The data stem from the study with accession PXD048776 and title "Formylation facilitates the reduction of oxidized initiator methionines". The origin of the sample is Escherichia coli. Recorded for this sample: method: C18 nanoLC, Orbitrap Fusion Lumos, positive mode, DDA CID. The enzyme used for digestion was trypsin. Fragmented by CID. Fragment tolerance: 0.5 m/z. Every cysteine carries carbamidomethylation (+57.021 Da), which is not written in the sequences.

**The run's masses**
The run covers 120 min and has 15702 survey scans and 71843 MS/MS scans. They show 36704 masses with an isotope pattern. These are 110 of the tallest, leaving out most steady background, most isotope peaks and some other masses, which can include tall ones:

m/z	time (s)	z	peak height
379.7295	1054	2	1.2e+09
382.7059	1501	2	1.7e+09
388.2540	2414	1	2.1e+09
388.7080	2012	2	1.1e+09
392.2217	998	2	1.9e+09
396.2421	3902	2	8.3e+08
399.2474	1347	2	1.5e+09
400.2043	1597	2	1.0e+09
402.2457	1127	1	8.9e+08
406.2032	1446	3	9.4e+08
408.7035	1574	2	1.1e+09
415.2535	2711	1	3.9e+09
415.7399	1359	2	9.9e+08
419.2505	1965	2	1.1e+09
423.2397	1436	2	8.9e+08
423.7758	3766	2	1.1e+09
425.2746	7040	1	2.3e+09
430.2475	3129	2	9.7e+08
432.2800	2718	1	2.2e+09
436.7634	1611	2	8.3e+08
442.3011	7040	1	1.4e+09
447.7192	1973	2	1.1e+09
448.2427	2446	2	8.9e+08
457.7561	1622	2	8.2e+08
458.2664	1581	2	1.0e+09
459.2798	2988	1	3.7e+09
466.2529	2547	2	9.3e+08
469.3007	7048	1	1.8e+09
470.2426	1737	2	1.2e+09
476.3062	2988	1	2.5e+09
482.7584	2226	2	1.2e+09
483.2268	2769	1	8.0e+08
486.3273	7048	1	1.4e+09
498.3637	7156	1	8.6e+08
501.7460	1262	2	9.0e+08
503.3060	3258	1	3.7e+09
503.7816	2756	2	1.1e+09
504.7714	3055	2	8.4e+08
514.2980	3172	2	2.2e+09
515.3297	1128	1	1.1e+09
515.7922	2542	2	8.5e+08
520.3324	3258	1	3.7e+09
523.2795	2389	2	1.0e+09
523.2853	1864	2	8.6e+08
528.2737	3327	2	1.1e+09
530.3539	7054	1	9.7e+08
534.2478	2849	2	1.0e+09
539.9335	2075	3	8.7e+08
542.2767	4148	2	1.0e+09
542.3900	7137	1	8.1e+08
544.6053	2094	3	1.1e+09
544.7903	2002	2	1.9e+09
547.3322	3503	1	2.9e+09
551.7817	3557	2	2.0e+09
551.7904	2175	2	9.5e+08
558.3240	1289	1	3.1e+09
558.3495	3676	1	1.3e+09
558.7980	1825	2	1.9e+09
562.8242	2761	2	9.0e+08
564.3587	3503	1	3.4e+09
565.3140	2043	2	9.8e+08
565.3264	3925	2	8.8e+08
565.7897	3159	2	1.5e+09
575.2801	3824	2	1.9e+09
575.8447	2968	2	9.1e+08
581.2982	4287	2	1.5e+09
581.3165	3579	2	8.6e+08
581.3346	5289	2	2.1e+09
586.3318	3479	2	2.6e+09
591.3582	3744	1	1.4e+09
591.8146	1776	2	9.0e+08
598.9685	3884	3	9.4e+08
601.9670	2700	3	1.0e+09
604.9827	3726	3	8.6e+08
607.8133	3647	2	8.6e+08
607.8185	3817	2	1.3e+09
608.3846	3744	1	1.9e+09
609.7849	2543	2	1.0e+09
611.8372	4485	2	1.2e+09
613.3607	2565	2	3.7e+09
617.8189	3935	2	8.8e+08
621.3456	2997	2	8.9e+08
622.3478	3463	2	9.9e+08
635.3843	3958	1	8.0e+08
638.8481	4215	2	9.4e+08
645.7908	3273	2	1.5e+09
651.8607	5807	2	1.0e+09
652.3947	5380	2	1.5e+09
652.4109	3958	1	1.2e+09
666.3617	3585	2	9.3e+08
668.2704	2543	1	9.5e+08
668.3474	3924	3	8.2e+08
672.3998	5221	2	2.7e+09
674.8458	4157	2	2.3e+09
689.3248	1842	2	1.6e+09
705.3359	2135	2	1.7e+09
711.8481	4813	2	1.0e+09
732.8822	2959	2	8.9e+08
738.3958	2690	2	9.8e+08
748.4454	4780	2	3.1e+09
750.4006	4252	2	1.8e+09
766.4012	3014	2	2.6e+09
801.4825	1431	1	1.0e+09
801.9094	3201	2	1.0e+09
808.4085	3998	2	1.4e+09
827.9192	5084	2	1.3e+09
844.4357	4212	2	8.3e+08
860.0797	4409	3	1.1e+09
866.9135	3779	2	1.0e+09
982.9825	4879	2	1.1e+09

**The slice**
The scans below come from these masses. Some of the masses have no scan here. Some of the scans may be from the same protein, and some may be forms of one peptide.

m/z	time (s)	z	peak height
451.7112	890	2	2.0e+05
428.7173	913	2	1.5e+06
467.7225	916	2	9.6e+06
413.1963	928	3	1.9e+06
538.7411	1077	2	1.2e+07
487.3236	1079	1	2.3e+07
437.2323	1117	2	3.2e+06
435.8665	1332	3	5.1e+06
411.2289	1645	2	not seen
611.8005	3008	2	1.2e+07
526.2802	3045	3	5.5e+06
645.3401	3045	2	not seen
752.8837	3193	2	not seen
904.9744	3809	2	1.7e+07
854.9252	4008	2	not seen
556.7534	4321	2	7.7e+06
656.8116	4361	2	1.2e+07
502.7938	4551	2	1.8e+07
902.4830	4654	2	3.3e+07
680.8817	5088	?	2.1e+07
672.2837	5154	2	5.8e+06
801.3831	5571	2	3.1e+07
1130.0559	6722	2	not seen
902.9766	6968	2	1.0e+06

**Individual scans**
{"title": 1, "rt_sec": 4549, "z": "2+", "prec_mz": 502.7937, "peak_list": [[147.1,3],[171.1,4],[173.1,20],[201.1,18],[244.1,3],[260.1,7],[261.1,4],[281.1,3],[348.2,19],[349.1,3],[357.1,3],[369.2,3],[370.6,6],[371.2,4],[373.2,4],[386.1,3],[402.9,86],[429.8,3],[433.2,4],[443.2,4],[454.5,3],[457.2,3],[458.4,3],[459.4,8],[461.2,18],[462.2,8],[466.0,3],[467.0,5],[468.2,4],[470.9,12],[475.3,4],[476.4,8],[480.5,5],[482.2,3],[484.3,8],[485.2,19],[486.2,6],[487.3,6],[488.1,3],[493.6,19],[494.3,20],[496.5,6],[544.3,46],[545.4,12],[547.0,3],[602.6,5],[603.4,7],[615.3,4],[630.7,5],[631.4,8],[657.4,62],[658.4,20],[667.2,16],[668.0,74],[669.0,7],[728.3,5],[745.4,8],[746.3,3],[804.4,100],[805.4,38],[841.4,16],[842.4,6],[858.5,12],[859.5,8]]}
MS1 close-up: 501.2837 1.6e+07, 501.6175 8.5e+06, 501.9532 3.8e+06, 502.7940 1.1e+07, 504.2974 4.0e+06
Match: SLM(ox)LGNLLK
Match probability: 99%
Peak assignments:
147.1 y1
173.1 a2
201.1 b2
244.1 y4 2+
260.1 y2
348.2 b3
373.2 y3
402.9 y7 2+
433.2 a4
443.2 b4-H2O
459.4 y8 2+
461.2 b4
462.2 b4 13C
493.6 p-H2O 2+
544.3 y5
545.4 y5 13C
615.3 b6-NH3
657.4 y6
658.4 y6 13C
728.3 b7-NH3
745.4 b7
746.3 b7 13C
804.4 y7
805.4 y7 13C
841.4 b8-NH3
842.4 b8-NH3 13C
858.5 b8
859.5 b8 13C

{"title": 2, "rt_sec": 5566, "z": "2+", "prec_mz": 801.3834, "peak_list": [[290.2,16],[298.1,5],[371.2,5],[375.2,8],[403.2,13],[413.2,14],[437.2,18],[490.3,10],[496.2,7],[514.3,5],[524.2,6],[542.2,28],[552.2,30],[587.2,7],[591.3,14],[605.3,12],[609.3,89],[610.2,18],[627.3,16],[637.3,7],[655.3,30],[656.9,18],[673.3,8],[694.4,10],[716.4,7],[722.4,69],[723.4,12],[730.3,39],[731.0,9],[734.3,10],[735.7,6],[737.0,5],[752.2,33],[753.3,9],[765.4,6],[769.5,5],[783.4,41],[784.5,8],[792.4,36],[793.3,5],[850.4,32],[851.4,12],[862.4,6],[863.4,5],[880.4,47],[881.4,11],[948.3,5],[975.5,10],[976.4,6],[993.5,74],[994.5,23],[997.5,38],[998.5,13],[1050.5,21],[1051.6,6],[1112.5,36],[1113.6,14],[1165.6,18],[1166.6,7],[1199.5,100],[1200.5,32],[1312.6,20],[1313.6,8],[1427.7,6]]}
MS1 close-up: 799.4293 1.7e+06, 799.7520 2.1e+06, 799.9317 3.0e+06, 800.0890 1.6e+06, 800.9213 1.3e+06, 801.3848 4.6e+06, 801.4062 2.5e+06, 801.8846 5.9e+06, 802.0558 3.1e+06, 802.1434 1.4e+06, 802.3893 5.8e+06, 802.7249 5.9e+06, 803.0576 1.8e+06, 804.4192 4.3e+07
Match: AAFISDFQLGDFDR
Match probability: 99%
Peak assignments:
290.2 y2 or b3
375.2 a4
403.2 b4
437.2 y3
490.3 b5
552.2 y4
587.2 b6-H2O
591.3 y5-H2O or y10-H2O 2+
605.3 b6
609.3 y5
610.2 y5 13C
656.9 y11 2+
722.4 y6
723.4 y6 13C
730.3 y12 2+
734.3 b7-H2O
792.4 p-H2O 2+
850.4 y7
851.4 y7 13C
862.4 b8-H2O
880.4 b8
881.4 b8 13C
975.5 b9-H2O
993.5 b9
994.5 b9 13C
997.5 y8
998.5 y8 13C
1050.5 b10
1051.6 b10 13C
1112.5 y9
1113.6 y9 13C
1165.6 b11
1166.6 b11 13C
1199.5 y10
1200.5 y10 13C
1312.6 y11 or b12
1427.7 b13

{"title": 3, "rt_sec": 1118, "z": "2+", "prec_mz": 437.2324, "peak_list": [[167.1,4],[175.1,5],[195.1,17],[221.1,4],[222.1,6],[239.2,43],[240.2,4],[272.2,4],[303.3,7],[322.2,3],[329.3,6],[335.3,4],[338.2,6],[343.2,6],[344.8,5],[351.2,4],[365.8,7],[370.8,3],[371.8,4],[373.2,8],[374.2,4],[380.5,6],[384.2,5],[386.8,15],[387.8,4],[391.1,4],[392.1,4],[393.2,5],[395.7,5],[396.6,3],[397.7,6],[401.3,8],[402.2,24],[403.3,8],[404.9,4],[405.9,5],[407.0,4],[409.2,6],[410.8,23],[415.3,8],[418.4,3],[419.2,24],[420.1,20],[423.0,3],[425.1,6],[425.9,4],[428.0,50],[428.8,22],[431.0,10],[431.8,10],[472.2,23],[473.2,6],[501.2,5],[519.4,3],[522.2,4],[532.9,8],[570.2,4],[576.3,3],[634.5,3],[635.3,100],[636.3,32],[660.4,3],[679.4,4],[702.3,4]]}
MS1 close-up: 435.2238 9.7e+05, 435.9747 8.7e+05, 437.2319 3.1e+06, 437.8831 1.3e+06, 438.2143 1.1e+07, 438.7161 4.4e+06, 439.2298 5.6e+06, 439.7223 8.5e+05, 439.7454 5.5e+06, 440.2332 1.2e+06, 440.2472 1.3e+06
Match: THYVTPR
Match probability: 99%
Peak assignments:
175.1 y1
221.1 b2-H2O
239.2 b2
272.2 y2
373.2 y3
384.2 b3-H2O
386.8 y6 2+
402.2 b3
403.3 b3 13C
428.0 p-H2O 2+
472.2 y4
473.2 y4 13C
501.2 b4
635.3 y5
636.3 y5 13C

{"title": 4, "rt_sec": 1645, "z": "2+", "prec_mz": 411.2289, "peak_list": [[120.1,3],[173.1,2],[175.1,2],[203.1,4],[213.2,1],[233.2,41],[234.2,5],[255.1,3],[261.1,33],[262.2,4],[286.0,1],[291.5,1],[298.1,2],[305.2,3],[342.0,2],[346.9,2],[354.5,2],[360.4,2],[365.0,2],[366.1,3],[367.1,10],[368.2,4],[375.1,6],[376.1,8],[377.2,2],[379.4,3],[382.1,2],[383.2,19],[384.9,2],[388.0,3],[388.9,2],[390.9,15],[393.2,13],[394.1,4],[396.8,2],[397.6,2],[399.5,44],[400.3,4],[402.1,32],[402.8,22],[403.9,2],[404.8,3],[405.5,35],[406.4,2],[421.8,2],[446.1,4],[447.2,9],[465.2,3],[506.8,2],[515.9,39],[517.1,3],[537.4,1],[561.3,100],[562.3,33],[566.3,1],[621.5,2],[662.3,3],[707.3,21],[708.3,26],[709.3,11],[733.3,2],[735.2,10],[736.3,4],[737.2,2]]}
Match: IFNAATGK
Match probability: 95%
Peak assignments:
120.1 imm(F)
233.2 a2
261.1 b2
305.2 y3
375.1 b3
376.1 y4
377.2 y4 13C
402.1 p-H2O 2+
446.1 b4
447.2 y5
561.3 y6
562.3 y6 13C
708.3 y7
709.3 y7 13C

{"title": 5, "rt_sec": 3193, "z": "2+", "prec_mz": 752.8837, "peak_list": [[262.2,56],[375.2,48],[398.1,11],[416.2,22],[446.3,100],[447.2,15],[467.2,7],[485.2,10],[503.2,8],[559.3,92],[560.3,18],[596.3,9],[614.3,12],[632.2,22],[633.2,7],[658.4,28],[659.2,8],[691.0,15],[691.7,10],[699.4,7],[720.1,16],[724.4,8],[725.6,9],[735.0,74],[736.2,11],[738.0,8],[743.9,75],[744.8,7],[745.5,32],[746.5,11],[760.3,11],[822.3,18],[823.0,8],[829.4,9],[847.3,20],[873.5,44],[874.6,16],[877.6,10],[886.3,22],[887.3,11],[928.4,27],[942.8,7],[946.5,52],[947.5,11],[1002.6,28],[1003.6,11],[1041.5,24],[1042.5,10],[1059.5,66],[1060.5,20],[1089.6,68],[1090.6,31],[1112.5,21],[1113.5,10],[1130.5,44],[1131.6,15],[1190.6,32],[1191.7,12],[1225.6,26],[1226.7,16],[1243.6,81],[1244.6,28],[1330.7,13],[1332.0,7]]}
Match: GADATSEQSVLALSR
Match probability: 99%
Peak assignments:
262.2 y2
375.2 y3
398.1 b5-H2O
416.2 b5
446.3 y4
447.2 y4 13C
485.2 b6-H2O
503.2 b6
559.3 y5
560.3 y5 13C
614.3 b7-H2O
632.2 b7
633.2 b7 13C
658.4 y6
659.2 y6 13C
724.4 y14 2+
743.9 p-H2O 2+
745.5 y7
746.5 y7 13C
760.3 b8
829.4 b9-H2O
847.3 b9
873.5 y8
874.6 y8 13C
928.4 b10-H2O
946.5 b10
947.5 b10 13C
1002.6 y9
1003.6 y9 13C
1041.5 b11-H2O
1042.5 b11-H2O 13C
1059.5 b11
1060.5 b11 13C
1089.6 y10
1090.6 y10 13C
1112.5 b12-H2O
1130.5 b12
1131.6 b12 13C
1190.6 y11
1191.7 y11 13C
1225.6 b13-H2O
1226.7 b13-H2O 13C
1243.6 b13
1330.7 b14

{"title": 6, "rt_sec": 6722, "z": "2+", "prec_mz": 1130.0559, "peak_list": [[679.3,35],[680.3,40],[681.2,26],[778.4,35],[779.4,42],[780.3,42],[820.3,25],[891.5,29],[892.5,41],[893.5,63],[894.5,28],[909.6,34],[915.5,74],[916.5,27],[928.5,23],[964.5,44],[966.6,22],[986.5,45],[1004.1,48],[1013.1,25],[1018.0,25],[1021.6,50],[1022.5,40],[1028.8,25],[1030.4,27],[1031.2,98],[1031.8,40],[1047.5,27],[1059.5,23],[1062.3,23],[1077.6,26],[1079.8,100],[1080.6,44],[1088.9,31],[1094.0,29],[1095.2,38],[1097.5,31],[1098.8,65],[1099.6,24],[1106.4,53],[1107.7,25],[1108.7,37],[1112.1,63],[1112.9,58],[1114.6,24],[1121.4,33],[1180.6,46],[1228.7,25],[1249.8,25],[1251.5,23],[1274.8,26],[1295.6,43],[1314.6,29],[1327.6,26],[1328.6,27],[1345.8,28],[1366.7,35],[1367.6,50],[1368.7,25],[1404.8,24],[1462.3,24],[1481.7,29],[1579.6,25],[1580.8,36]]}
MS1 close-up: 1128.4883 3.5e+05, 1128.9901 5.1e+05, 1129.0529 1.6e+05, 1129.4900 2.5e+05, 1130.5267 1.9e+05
Match: TPPGAGDEIQLTDAIDM(diox)LIEK
Match probability: 35%
Lower-ranked matches: another sequence or form, probability 65%
Peak assignments:
820.3 b9-H2O
893.5 y7
894.5 y7 13C
964.5 y8
966.6 b10
1031.2 y19 2+
1079.8 y20 2+
1121.4 p-H2O 2+
1180.6 y10
1295.6 b13
1366.7 b14

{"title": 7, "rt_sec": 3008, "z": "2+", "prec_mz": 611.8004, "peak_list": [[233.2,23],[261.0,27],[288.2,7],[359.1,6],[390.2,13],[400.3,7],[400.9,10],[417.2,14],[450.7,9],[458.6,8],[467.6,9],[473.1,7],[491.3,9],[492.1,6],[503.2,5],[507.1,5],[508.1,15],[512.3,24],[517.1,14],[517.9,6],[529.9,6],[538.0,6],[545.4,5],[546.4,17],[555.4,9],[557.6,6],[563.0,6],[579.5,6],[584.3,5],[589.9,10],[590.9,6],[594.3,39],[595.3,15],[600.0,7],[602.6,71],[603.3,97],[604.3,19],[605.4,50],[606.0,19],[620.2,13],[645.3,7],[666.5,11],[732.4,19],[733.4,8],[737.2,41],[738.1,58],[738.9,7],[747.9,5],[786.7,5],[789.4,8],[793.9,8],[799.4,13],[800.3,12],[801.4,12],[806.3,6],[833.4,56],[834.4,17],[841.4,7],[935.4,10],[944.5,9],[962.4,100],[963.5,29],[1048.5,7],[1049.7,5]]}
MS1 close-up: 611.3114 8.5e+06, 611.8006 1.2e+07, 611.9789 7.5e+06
Match: LFETEGEELR
Match probability: 99%
Peak assignments:
233.2 a2
261.0 b2
288.2 y2
390.2 b3
400.3 y3-NH3
417.2 y3
473.1 b4-H2O
491.3 b4
546.4 y4
555.4 y9 2+
602.6 p-H2O 2+
603.3 y5
604.3 y5 13C
620.2 b5
732.4 y6
733.4 y6 13C
806.3 b7
833.4 y7
834.4 y7 13C
935.4 b8
944.5 y8-H2O
962.4 y8
963.5 y8 13C
1048.5 b9

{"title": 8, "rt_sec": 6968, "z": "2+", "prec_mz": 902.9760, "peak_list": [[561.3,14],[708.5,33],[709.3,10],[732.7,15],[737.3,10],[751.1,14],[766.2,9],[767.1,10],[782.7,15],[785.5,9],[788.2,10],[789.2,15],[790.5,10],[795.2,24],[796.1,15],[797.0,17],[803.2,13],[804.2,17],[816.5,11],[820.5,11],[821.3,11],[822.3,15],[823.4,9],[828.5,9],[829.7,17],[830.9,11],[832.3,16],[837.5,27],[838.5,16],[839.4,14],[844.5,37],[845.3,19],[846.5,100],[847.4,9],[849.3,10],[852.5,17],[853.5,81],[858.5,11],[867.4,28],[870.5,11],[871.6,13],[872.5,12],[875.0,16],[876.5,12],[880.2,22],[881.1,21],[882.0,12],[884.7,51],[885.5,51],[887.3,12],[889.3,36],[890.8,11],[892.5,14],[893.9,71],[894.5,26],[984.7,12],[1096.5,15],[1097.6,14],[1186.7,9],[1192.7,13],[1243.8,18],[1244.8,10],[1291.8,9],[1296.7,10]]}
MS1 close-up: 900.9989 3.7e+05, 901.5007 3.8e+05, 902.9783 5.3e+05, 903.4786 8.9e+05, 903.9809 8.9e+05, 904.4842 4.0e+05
Match: EAAIQ(deam)VSNVAIFNAATGK
Match probability: 95%
Peak assignments:
561.3 y6
708.5 y7
709.3 y7 13C
821.3 y8
892.5 y9
893.9 p-H2O 2+
984.7 b10
1192.7 y12
1291.8 y13

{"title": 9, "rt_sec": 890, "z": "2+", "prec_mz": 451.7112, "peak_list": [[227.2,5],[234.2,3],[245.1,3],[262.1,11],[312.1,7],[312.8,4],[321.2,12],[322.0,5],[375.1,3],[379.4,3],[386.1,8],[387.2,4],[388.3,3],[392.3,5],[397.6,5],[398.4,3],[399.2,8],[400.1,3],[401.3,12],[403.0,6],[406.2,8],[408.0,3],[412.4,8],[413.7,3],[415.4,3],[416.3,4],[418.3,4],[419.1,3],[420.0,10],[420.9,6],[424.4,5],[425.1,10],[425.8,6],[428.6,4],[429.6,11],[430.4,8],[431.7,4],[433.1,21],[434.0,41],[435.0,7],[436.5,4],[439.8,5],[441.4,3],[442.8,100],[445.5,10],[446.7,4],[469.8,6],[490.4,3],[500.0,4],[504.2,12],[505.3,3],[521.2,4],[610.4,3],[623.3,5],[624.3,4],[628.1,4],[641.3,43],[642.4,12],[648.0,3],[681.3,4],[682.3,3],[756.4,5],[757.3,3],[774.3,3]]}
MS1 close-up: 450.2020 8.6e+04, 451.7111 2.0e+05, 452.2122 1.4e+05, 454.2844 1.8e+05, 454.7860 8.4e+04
Match: TCHTQQK
Match probability: 99%
Peak assignments:
234.2 a2
262.1 b2
321.2 y5 2+
399.2 b3
400.1 b3 13C
401.3 y6 2+
442.8 p-H2O 2+
504.2 y4
505.3 y4 13C
623.3 y5-H2O
628.1 b5
641.3 y5
642.4 y5 13C

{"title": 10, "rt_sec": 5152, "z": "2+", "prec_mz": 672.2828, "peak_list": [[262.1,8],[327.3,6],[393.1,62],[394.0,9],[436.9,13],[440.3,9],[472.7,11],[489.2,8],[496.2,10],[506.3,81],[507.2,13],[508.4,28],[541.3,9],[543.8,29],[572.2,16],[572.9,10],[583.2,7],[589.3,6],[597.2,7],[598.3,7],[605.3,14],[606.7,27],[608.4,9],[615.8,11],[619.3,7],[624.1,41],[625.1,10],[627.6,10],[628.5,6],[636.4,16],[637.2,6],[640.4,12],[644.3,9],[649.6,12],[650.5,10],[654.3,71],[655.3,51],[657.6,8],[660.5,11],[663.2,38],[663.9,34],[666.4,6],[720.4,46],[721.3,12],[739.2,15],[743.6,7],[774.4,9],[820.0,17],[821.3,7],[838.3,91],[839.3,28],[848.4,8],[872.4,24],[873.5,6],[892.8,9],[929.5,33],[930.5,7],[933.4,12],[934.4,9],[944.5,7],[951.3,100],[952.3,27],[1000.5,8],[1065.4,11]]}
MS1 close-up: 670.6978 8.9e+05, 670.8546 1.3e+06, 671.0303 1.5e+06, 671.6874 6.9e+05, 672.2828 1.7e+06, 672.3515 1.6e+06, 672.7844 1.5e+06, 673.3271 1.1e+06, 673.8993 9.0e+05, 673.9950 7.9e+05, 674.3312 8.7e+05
Match: GCDYQDVLNM(ox)L
Match probability: 99%
Peak assignments:
262.1 y2-NH3
393.1 y3
394.0 y3 13C
496.2 b4
506.3 y4
507.2 y4 13C
605.3 y5
624.1 b5
625.1 b5 13C
663.2 p-H2O 2+
720.4 y6
721.3 y6 13C
739.2 b6
821.3 b7-NH3
838.3 b7
839.3 b7 13C
848.4 y7
933.4 b8-H2O
951.3 b8
952.3 b8 13C
1065.4 b9

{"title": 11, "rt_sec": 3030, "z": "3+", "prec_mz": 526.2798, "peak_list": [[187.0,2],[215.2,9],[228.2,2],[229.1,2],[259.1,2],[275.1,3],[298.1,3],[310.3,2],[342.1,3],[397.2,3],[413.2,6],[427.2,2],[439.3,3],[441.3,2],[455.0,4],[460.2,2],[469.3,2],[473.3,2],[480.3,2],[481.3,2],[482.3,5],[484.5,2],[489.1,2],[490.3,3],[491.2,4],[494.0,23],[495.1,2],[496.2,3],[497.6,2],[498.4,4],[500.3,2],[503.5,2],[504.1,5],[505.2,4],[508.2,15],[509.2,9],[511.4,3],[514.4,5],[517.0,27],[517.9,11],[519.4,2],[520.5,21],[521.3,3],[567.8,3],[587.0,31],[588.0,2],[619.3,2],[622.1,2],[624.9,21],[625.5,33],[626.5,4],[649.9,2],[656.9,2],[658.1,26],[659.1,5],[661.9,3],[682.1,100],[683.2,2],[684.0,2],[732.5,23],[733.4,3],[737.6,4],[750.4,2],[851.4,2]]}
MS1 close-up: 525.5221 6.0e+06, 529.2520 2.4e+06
Match: no peptide assigned

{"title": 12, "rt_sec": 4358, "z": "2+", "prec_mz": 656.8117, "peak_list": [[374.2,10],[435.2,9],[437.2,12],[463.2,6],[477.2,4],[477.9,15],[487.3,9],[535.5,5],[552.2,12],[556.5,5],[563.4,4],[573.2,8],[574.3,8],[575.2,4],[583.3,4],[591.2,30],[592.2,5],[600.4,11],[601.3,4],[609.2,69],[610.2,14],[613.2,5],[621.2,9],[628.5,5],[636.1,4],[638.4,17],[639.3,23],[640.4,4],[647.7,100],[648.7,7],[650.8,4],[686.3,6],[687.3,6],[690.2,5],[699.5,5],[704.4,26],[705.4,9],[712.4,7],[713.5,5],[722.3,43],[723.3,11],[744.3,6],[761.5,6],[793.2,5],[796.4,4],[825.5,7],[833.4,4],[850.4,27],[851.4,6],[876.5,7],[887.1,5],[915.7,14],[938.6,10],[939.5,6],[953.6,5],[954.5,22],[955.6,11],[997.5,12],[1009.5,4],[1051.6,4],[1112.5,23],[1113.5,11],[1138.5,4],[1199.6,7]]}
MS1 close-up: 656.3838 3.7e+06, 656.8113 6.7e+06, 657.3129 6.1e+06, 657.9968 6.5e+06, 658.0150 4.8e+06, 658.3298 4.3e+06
Relative to scan 2, this peptide measures about 289.14 Da lighter. Recurring here: scan 2's y3, y4, y5, y6, y7, y8, y9 and y10. Moved by the same mass: that scan's b8 to 591.2 (b5 here), b9 to 704.4 (b6 here), b10 to 761.5 (b7 here), b11 to 876.5 (b8 here), b13 to 1138.5 (b10 here).
Match: ISDFQLGDFDR
Match probability: 99%
Peak assignments:
435.2 a4
437.2 y3
463.2 b4
552.2 y4
573.2 b5-H2O
591.2 b5
600.4 y10 2+
609.2 y5
610.2 y5 13C
647.7 p-H2O 2+
686.3 b6-H2O
704.4 b6
705.4 b6 13C
722.3 y6
723.3 y6 13C
744.3 b7-NH3
761.5 b7
833.4 y7-NH3
850.4 y7
851.4 y7 13C
876.5 b8
997.5 y8
1112.5 y9
1113.5 y9 13C
1138.5 b10
1199.6 y10

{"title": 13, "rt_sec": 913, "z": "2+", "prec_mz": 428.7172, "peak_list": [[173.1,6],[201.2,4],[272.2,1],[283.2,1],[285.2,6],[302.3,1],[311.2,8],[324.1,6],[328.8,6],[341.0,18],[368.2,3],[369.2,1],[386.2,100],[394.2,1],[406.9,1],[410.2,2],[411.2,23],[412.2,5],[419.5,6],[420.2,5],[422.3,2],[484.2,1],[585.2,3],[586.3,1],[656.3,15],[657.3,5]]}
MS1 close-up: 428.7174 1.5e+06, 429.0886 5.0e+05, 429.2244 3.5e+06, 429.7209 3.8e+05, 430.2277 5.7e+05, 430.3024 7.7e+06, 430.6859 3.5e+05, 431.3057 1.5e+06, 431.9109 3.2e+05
Match: TVATDGHR
Match probability: 99%
Peak assignments:
173.1 a2
201.2 b2
272.2 b3
328.8 y6 2+
585.2 y5
586.3 y5 13C
656.3 y6
657.3 y6 13C

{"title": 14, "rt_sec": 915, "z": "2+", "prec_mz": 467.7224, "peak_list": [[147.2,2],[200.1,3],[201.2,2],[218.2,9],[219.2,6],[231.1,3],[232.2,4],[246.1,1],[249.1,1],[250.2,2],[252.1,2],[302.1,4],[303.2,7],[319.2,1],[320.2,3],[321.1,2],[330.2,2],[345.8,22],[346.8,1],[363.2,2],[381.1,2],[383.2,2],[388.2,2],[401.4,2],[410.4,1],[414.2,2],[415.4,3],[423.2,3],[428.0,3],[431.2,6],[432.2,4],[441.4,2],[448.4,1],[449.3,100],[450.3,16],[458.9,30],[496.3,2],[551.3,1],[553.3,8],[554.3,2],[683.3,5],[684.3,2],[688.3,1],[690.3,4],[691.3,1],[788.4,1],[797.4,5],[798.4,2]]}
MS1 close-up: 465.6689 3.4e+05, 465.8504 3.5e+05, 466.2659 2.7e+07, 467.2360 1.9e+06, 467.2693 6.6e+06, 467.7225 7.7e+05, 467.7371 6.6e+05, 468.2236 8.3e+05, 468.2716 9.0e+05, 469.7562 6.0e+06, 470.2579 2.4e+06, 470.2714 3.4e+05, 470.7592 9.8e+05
Match: HNSGYSAAK
Match probability: 90%
Peak assignments:
147.2 y1
200.1 y2-H2O
218.2 y2
252.1 b2
458.9 p-H2O 2+
683.3 y7
684.3 y7 13C
797.4 y8
798.4 y8 13C

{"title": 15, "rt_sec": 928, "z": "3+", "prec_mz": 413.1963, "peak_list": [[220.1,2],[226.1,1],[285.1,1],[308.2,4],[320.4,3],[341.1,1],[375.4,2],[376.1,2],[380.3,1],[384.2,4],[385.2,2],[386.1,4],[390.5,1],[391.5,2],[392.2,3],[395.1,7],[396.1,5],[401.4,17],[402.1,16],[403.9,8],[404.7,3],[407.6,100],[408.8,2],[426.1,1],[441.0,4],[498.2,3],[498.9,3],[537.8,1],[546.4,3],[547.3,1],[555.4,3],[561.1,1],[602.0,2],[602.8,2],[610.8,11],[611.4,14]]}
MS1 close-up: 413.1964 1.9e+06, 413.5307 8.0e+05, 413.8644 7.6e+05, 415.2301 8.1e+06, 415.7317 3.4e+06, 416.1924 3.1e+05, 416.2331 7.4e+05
Match: QNDLQAM(ox)HHK
Match probability: 99%
Peak assignments:
320.4 y5 2+
384.2 y6 2+
407.6 p-H2O 3+
441.0 y7 2+
498.2 y8 2+
555.4 y9 2+

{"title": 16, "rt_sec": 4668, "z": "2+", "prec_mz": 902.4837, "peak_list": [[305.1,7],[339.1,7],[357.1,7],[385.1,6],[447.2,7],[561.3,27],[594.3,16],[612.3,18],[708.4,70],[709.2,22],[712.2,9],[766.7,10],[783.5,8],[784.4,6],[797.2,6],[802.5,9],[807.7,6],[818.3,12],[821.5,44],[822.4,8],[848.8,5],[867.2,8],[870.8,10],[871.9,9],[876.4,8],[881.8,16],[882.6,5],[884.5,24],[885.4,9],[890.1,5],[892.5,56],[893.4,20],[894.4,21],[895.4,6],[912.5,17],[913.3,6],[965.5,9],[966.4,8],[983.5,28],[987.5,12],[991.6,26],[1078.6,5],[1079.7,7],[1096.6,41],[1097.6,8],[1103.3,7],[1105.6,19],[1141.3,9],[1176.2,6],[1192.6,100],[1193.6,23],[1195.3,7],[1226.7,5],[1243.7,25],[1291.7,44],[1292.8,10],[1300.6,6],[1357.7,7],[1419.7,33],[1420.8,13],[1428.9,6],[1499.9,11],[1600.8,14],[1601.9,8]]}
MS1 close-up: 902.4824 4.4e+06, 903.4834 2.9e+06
Relative to scan 8, this peptide measures about 0.98 Da lighter. The peaks in common include scan 8's y6, y7, y8, y9, y12 and y13.
Match: EAAIQVSNVAIFNAATGK
Match probability: 99%
Peak assignments:
305.1 y3
357.1 a4
385.1 b4
447.2 y5
561.3 y6
594.3 b6-H2O
612.3 b6
708.4 y7
709.2 y7 13C
802.5 y16 2+
821.5 y8
822.4 y8 13C
884.5 a9
892.5 y9
912.5 b9
913.3 b9 13C
965.5 b10-H2O
983.5 b10
991.6 y10
1078.6 b11-H2O
1079.7 b11-NH3
1096.6 b11
1097.6 b11 13C
1105.6 y11
1192.6 y12
1193.6 y12 13C
1226.7 b12-NH3
1243.7 b12
1291.7 y13
1292.8 y13 13C
1357.7 b13
1419.7 y14
1420.8 y14 13C
1428.9 b14
1600.8 b16
1601.9 b16 13C

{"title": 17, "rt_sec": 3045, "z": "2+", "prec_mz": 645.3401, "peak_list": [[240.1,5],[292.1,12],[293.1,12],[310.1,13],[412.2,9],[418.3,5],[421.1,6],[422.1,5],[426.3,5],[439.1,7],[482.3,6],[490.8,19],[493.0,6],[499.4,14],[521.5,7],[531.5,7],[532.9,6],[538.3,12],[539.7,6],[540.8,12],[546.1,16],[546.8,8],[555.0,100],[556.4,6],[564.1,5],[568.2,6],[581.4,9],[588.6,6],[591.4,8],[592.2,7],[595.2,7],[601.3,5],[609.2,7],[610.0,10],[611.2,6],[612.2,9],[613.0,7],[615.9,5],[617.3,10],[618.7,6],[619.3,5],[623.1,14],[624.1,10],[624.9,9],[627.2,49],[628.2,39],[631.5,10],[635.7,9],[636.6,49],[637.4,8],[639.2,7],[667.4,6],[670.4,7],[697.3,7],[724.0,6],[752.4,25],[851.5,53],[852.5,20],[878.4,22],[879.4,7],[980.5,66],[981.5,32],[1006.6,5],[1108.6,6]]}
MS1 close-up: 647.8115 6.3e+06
Match: LGIKPDQVEQY
Match probability: 99%
Peak assignments:
292.1 y2-H2O
293.1 y2-NH3
310.1 y2
412.2 b4
421.1 y3-H2O
439.1 y3
490.8 b9 2+
538.3 y4
555.0 b10 2+
636.6 p-H2O 2+
752.4 b7
851.5 b8
852.5 b8 13C
878.4 y7
879.4 y7 13C
980.5 b9
981.5 b9 13C
1006.6 y8
1108.6 b10

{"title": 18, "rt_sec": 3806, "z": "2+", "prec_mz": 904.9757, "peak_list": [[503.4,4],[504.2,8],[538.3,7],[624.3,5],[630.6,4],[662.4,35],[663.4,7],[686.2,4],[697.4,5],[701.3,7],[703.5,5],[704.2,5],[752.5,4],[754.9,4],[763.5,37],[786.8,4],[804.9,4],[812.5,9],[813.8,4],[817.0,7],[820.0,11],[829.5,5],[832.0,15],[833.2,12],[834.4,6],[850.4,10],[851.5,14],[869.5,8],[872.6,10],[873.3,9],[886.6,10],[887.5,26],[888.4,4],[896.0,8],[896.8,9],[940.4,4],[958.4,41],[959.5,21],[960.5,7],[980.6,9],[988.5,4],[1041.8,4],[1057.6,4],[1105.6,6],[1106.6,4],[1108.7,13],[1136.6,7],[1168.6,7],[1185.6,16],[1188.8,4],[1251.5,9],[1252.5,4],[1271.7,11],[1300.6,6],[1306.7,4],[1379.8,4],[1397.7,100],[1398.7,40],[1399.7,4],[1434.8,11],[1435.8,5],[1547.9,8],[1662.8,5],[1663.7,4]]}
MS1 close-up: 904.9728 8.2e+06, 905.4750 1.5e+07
Against scan 17, the neutral mass is about 519.27 Da heavier. The peaks in common include scan 17's b7, b8, b9 and b10. Shifted by that mass: that scan's y2 to 829.5 (y6 here), y3 to 958.4 (y7 here), y4 to 1057.6 (y8 here), y7 to 1397.7 (y11 here).
Match: LGIKPDQVEQYYIDK
Match probability: 99%
Peak assignments:
538.3 y4
624.3 b6
701.3 y5
752.5 b7
763.5 y12 2+
820.0 y13 2+
829.5 y6
832.0 b14 2+
851.5 b8
896.0 p-H2O 2+
896.8 p-NH3 2+
940.4 y7-H2O
958.4 y7
959.5 y7 13C
980.6 b9
1057.6 y8
1108.7 b10
1168.6 y9-NH3
1185.6 y9
1271.7 b11
1300.6 y10
1379.8 y11-H2O
1397.7 y11
1398.7 y11 13C
1434.8 b12
1435.8 b12 13C
1547.9 b13
1662.8 b14
1663.7 b14 13C

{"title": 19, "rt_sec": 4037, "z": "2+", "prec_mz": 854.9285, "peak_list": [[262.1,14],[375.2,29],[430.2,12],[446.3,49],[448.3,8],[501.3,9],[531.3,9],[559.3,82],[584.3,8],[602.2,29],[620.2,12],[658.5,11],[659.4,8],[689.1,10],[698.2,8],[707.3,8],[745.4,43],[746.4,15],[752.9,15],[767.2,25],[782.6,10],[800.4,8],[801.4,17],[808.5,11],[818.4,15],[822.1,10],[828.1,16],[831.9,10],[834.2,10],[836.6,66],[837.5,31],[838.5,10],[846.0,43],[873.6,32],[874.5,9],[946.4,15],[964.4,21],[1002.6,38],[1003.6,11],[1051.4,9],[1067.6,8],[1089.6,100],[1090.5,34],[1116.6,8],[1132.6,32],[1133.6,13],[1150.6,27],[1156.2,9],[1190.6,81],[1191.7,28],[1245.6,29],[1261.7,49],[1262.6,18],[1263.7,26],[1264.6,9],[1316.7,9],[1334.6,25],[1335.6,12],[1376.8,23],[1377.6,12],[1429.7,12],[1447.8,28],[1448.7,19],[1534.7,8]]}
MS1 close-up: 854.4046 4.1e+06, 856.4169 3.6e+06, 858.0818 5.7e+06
Against scan 5, this peptide measures about 204.09 Da heavier. Shared peaks include that scan's y4, y5, y6, y7, y8, y9, y10 and y11. Moved by the same mass: scan 5's b5 to 620.2 (b7 here), b6 to 707.3 (b8 here), b8 to 964.4 (b10 here), b9 to 1051.4 (b11 here), b10 to 1150.6 (b12 here).
Match: GFGADATSEQSVLALSR
Match probability: 99%
Peak assignments:
262.1 y2 or b3
375.2 y3
430.2 b5-H2O
446.3 y4
448.3 b5
501.3 b6-H2O
559.3 y5
602.2 b7-H2O
620.2 b7
658.5 y6
707.3 b8
745.4 y7
746.4 y7 13C
752.9 y15 2+
818.4 b9-H2O
846.0 p-H2O 2+
873.6 y8
874.5 y8 13C
946.4 b10-H2O
964.4 b10
1002.6 y9
1003.6 y9 13C
1051.4 b11
1089.6 y10
1090.5 y10 13C
1132.6 b12-H2O
1133.6 b12-H2O 13C
1150.6 b12
1190.6 y11
1191.7 y11 13C
1245.6 b13-H2O
1261.7 y12
1262.6 y12 13C
1263.7 b13
1264.6 b13 13C
1316.7 b14-H2O
1334.6 b14
1335.6 b14 13C
1376.8 y13
1377.6 y13 13C
1429.7 b15-H2O
1447.8 y14 or b15
1534.7 b16

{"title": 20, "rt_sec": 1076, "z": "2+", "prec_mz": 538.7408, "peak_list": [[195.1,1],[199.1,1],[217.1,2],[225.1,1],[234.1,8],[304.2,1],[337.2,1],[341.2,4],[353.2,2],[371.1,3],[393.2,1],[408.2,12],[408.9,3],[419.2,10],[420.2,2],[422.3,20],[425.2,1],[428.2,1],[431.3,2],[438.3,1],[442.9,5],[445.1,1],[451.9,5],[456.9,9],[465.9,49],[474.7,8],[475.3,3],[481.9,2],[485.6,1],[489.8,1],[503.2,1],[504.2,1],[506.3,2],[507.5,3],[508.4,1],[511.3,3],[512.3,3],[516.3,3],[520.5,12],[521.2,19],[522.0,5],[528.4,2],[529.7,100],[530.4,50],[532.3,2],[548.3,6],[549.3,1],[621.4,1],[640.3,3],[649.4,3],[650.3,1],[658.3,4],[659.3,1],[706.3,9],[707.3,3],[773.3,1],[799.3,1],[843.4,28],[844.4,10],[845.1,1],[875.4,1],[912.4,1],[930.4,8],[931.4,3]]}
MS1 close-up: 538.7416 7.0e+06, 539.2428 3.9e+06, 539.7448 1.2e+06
Match: RFDETGHSQ
Match probability: 99%
Peak assignments:
217.1 y2-NH3
234.1 y2
371.1 y3
419.2 b3
420.2 b3 13C
422.3 b7 2+
456.9 b8-H2O 2+
465.9 b8 2+
511.3 y5-H2O
529.7 p-H2O 2+
548.3 b4
549.3 b4 13C
640.3 y6-H2O
649.4 b5
650.3 b5 13C
658.3 y6
659.3 y6 13C
706.3 b6
707.3 b6 13C
843.4 b7
844.4 b7 13C
930.4 b8
931.4 b8 13C

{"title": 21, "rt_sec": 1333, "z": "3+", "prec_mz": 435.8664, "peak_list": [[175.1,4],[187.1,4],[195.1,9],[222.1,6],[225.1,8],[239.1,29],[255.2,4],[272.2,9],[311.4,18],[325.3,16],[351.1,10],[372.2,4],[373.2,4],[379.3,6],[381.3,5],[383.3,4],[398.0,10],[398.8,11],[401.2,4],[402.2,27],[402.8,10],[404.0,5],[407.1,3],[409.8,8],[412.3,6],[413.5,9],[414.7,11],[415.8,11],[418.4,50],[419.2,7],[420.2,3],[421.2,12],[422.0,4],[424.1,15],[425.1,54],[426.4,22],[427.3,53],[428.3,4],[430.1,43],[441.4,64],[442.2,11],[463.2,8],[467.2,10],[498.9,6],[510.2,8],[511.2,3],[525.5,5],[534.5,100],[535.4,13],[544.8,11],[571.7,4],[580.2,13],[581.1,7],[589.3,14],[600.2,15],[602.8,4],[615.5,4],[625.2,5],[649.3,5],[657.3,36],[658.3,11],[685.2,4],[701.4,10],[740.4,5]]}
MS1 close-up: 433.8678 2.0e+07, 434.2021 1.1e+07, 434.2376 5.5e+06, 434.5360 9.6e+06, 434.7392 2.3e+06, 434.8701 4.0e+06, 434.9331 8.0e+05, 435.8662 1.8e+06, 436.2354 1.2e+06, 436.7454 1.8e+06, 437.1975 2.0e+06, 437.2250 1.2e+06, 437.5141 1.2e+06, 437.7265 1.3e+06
Match: THADSHFEYAK
Match probability: 99%
Peak assignments:
239.1 b2
325.3 b6 2+
381.3 y3
398.0 y6 2+
398.8 b7 2+
425.1 b4
430.1 p-H2O 3+
441.4 y7 2+
463.2 b8 2+
498.9 y8 2+
510.2 y4
511.2 y4 13C
534.5 y9 2+
544.8 b9 2+
580.2 b10 2+
602.8 y10 2+
649.3 b6
657.3 y5
658.3 y5 13C

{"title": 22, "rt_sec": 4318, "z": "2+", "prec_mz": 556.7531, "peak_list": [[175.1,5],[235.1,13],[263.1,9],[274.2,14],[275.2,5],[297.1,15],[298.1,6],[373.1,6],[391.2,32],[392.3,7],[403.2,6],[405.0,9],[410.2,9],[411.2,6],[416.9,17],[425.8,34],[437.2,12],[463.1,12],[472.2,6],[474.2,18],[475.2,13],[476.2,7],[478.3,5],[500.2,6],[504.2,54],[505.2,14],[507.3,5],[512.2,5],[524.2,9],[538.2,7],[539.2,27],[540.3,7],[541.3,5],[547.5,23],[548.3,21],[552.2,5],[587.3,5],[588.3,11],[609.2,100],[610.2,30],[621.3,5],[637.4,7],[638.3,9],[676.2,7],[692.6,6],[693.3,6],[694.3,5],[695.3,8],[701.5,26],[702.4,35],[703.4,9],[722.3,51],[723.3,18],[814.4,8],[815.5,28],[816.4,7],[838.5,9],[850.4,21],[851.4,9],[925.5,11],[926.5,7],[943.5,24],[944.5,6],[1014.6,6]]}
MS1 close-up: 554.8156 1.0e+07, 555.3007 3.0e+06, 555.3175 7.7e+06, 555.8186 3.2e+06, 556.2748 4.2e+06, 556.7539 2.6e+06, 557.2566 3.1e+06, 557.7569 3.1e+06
Compared with scan 12, this peptide measures about 200.12 Da lighter. Shared peaks include scan 12's y3, y4, y5, y6 and y7. Moved by the same mass: scan 12's b4 to 263.1 (b2 here), b5 to 391.2 (b3 here), b6 to 504.2 (b4 here), b8 to 676.2 (b6 here).
Match: DFQLGDFDR
Match probability: 99%
Peak assignments:
175.1 y1
235.1 a2
263.1 b2
373.1 b3-H2O
391.2 b3
392.3 b3 13C
425.8 y7 2+
437.2 y3
504.2 b4
505.2 b4 13C
547.5 p-H2O 2+
552.2 y4
609.2 y5
610.2 y5 13C
676.2 b6
722.3 y6
723.3 y6 13C
850.4 y7
851.4 y7 13C

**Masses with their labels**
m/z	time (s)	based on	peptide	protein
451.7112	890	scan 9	TCHTQQK	melA
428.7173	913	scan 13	TVATDGHR	dnaN
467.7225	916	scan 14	HNSGYSAAK	srlD
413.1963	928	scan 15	QNDLQAM(ox)HHK	pyrD
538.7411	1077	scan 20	RFDETGHSQ	galU
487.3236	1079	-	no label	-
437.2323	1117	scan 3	THYVTPR	uvrB
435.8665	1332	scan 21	THADSHFEYAK	yhhX
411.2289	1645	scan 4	IFNAATGK	rplX
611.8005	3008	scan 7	LFETEGEELR	dnaN
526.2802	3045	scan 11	no label	-
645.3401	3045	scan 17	LGIKPDQVEQY	srlD
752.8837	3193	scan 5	GADATSEQSVLALSR	srlD
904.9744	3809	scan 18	LGIKPDQVEQYYIDK	srlD
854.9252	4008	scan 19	GFGADATSEQSVLALSR	srlD
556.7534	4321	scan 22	DFQLGDFDR	srlD
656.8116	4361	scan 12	ISDFQLGDFDR	srlD
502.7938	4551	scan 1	SLM(ox)LGNLLK	srlD
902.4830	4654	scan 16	EAAIQVSNVAIFNAATGK	rplX
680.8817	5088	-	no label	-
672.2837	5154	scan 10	GCDYQDVLNM(ox)L	srlD
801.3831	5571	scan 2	AAFISDFQLGDFDR	srlD
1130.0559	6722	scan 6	TPPGAGDEIQLTDAIDM(diox)LIEK (only a guess)	galU, if the peptide is right
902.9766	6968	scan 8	EAAIQ(deam)VSNVAIFNAATGK	rplX

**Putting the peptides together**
- Scans 1, 2, 5, 10, 12, 14, 17, 18, 19 and 22: 10 peptides of Sorbitol-6-phosphate 2-dehydrogenase (srlD, P05707). These scans cover residues 57-73, 94-107, 150-158, 181-189, 204-218 and 224-234 of its 259 residues.
- Scans 4, 8 and 16: 2 peptides of Large ribosomal subunit protein uL24 (rplX, P60625). These scans cover residues 62-79 of its 104 residues.
- Scans 7 and 13: 2 peptides of Beta sliding clamp (dnaN, P0A990). These scans cover residues 159-176 of its 366 residues.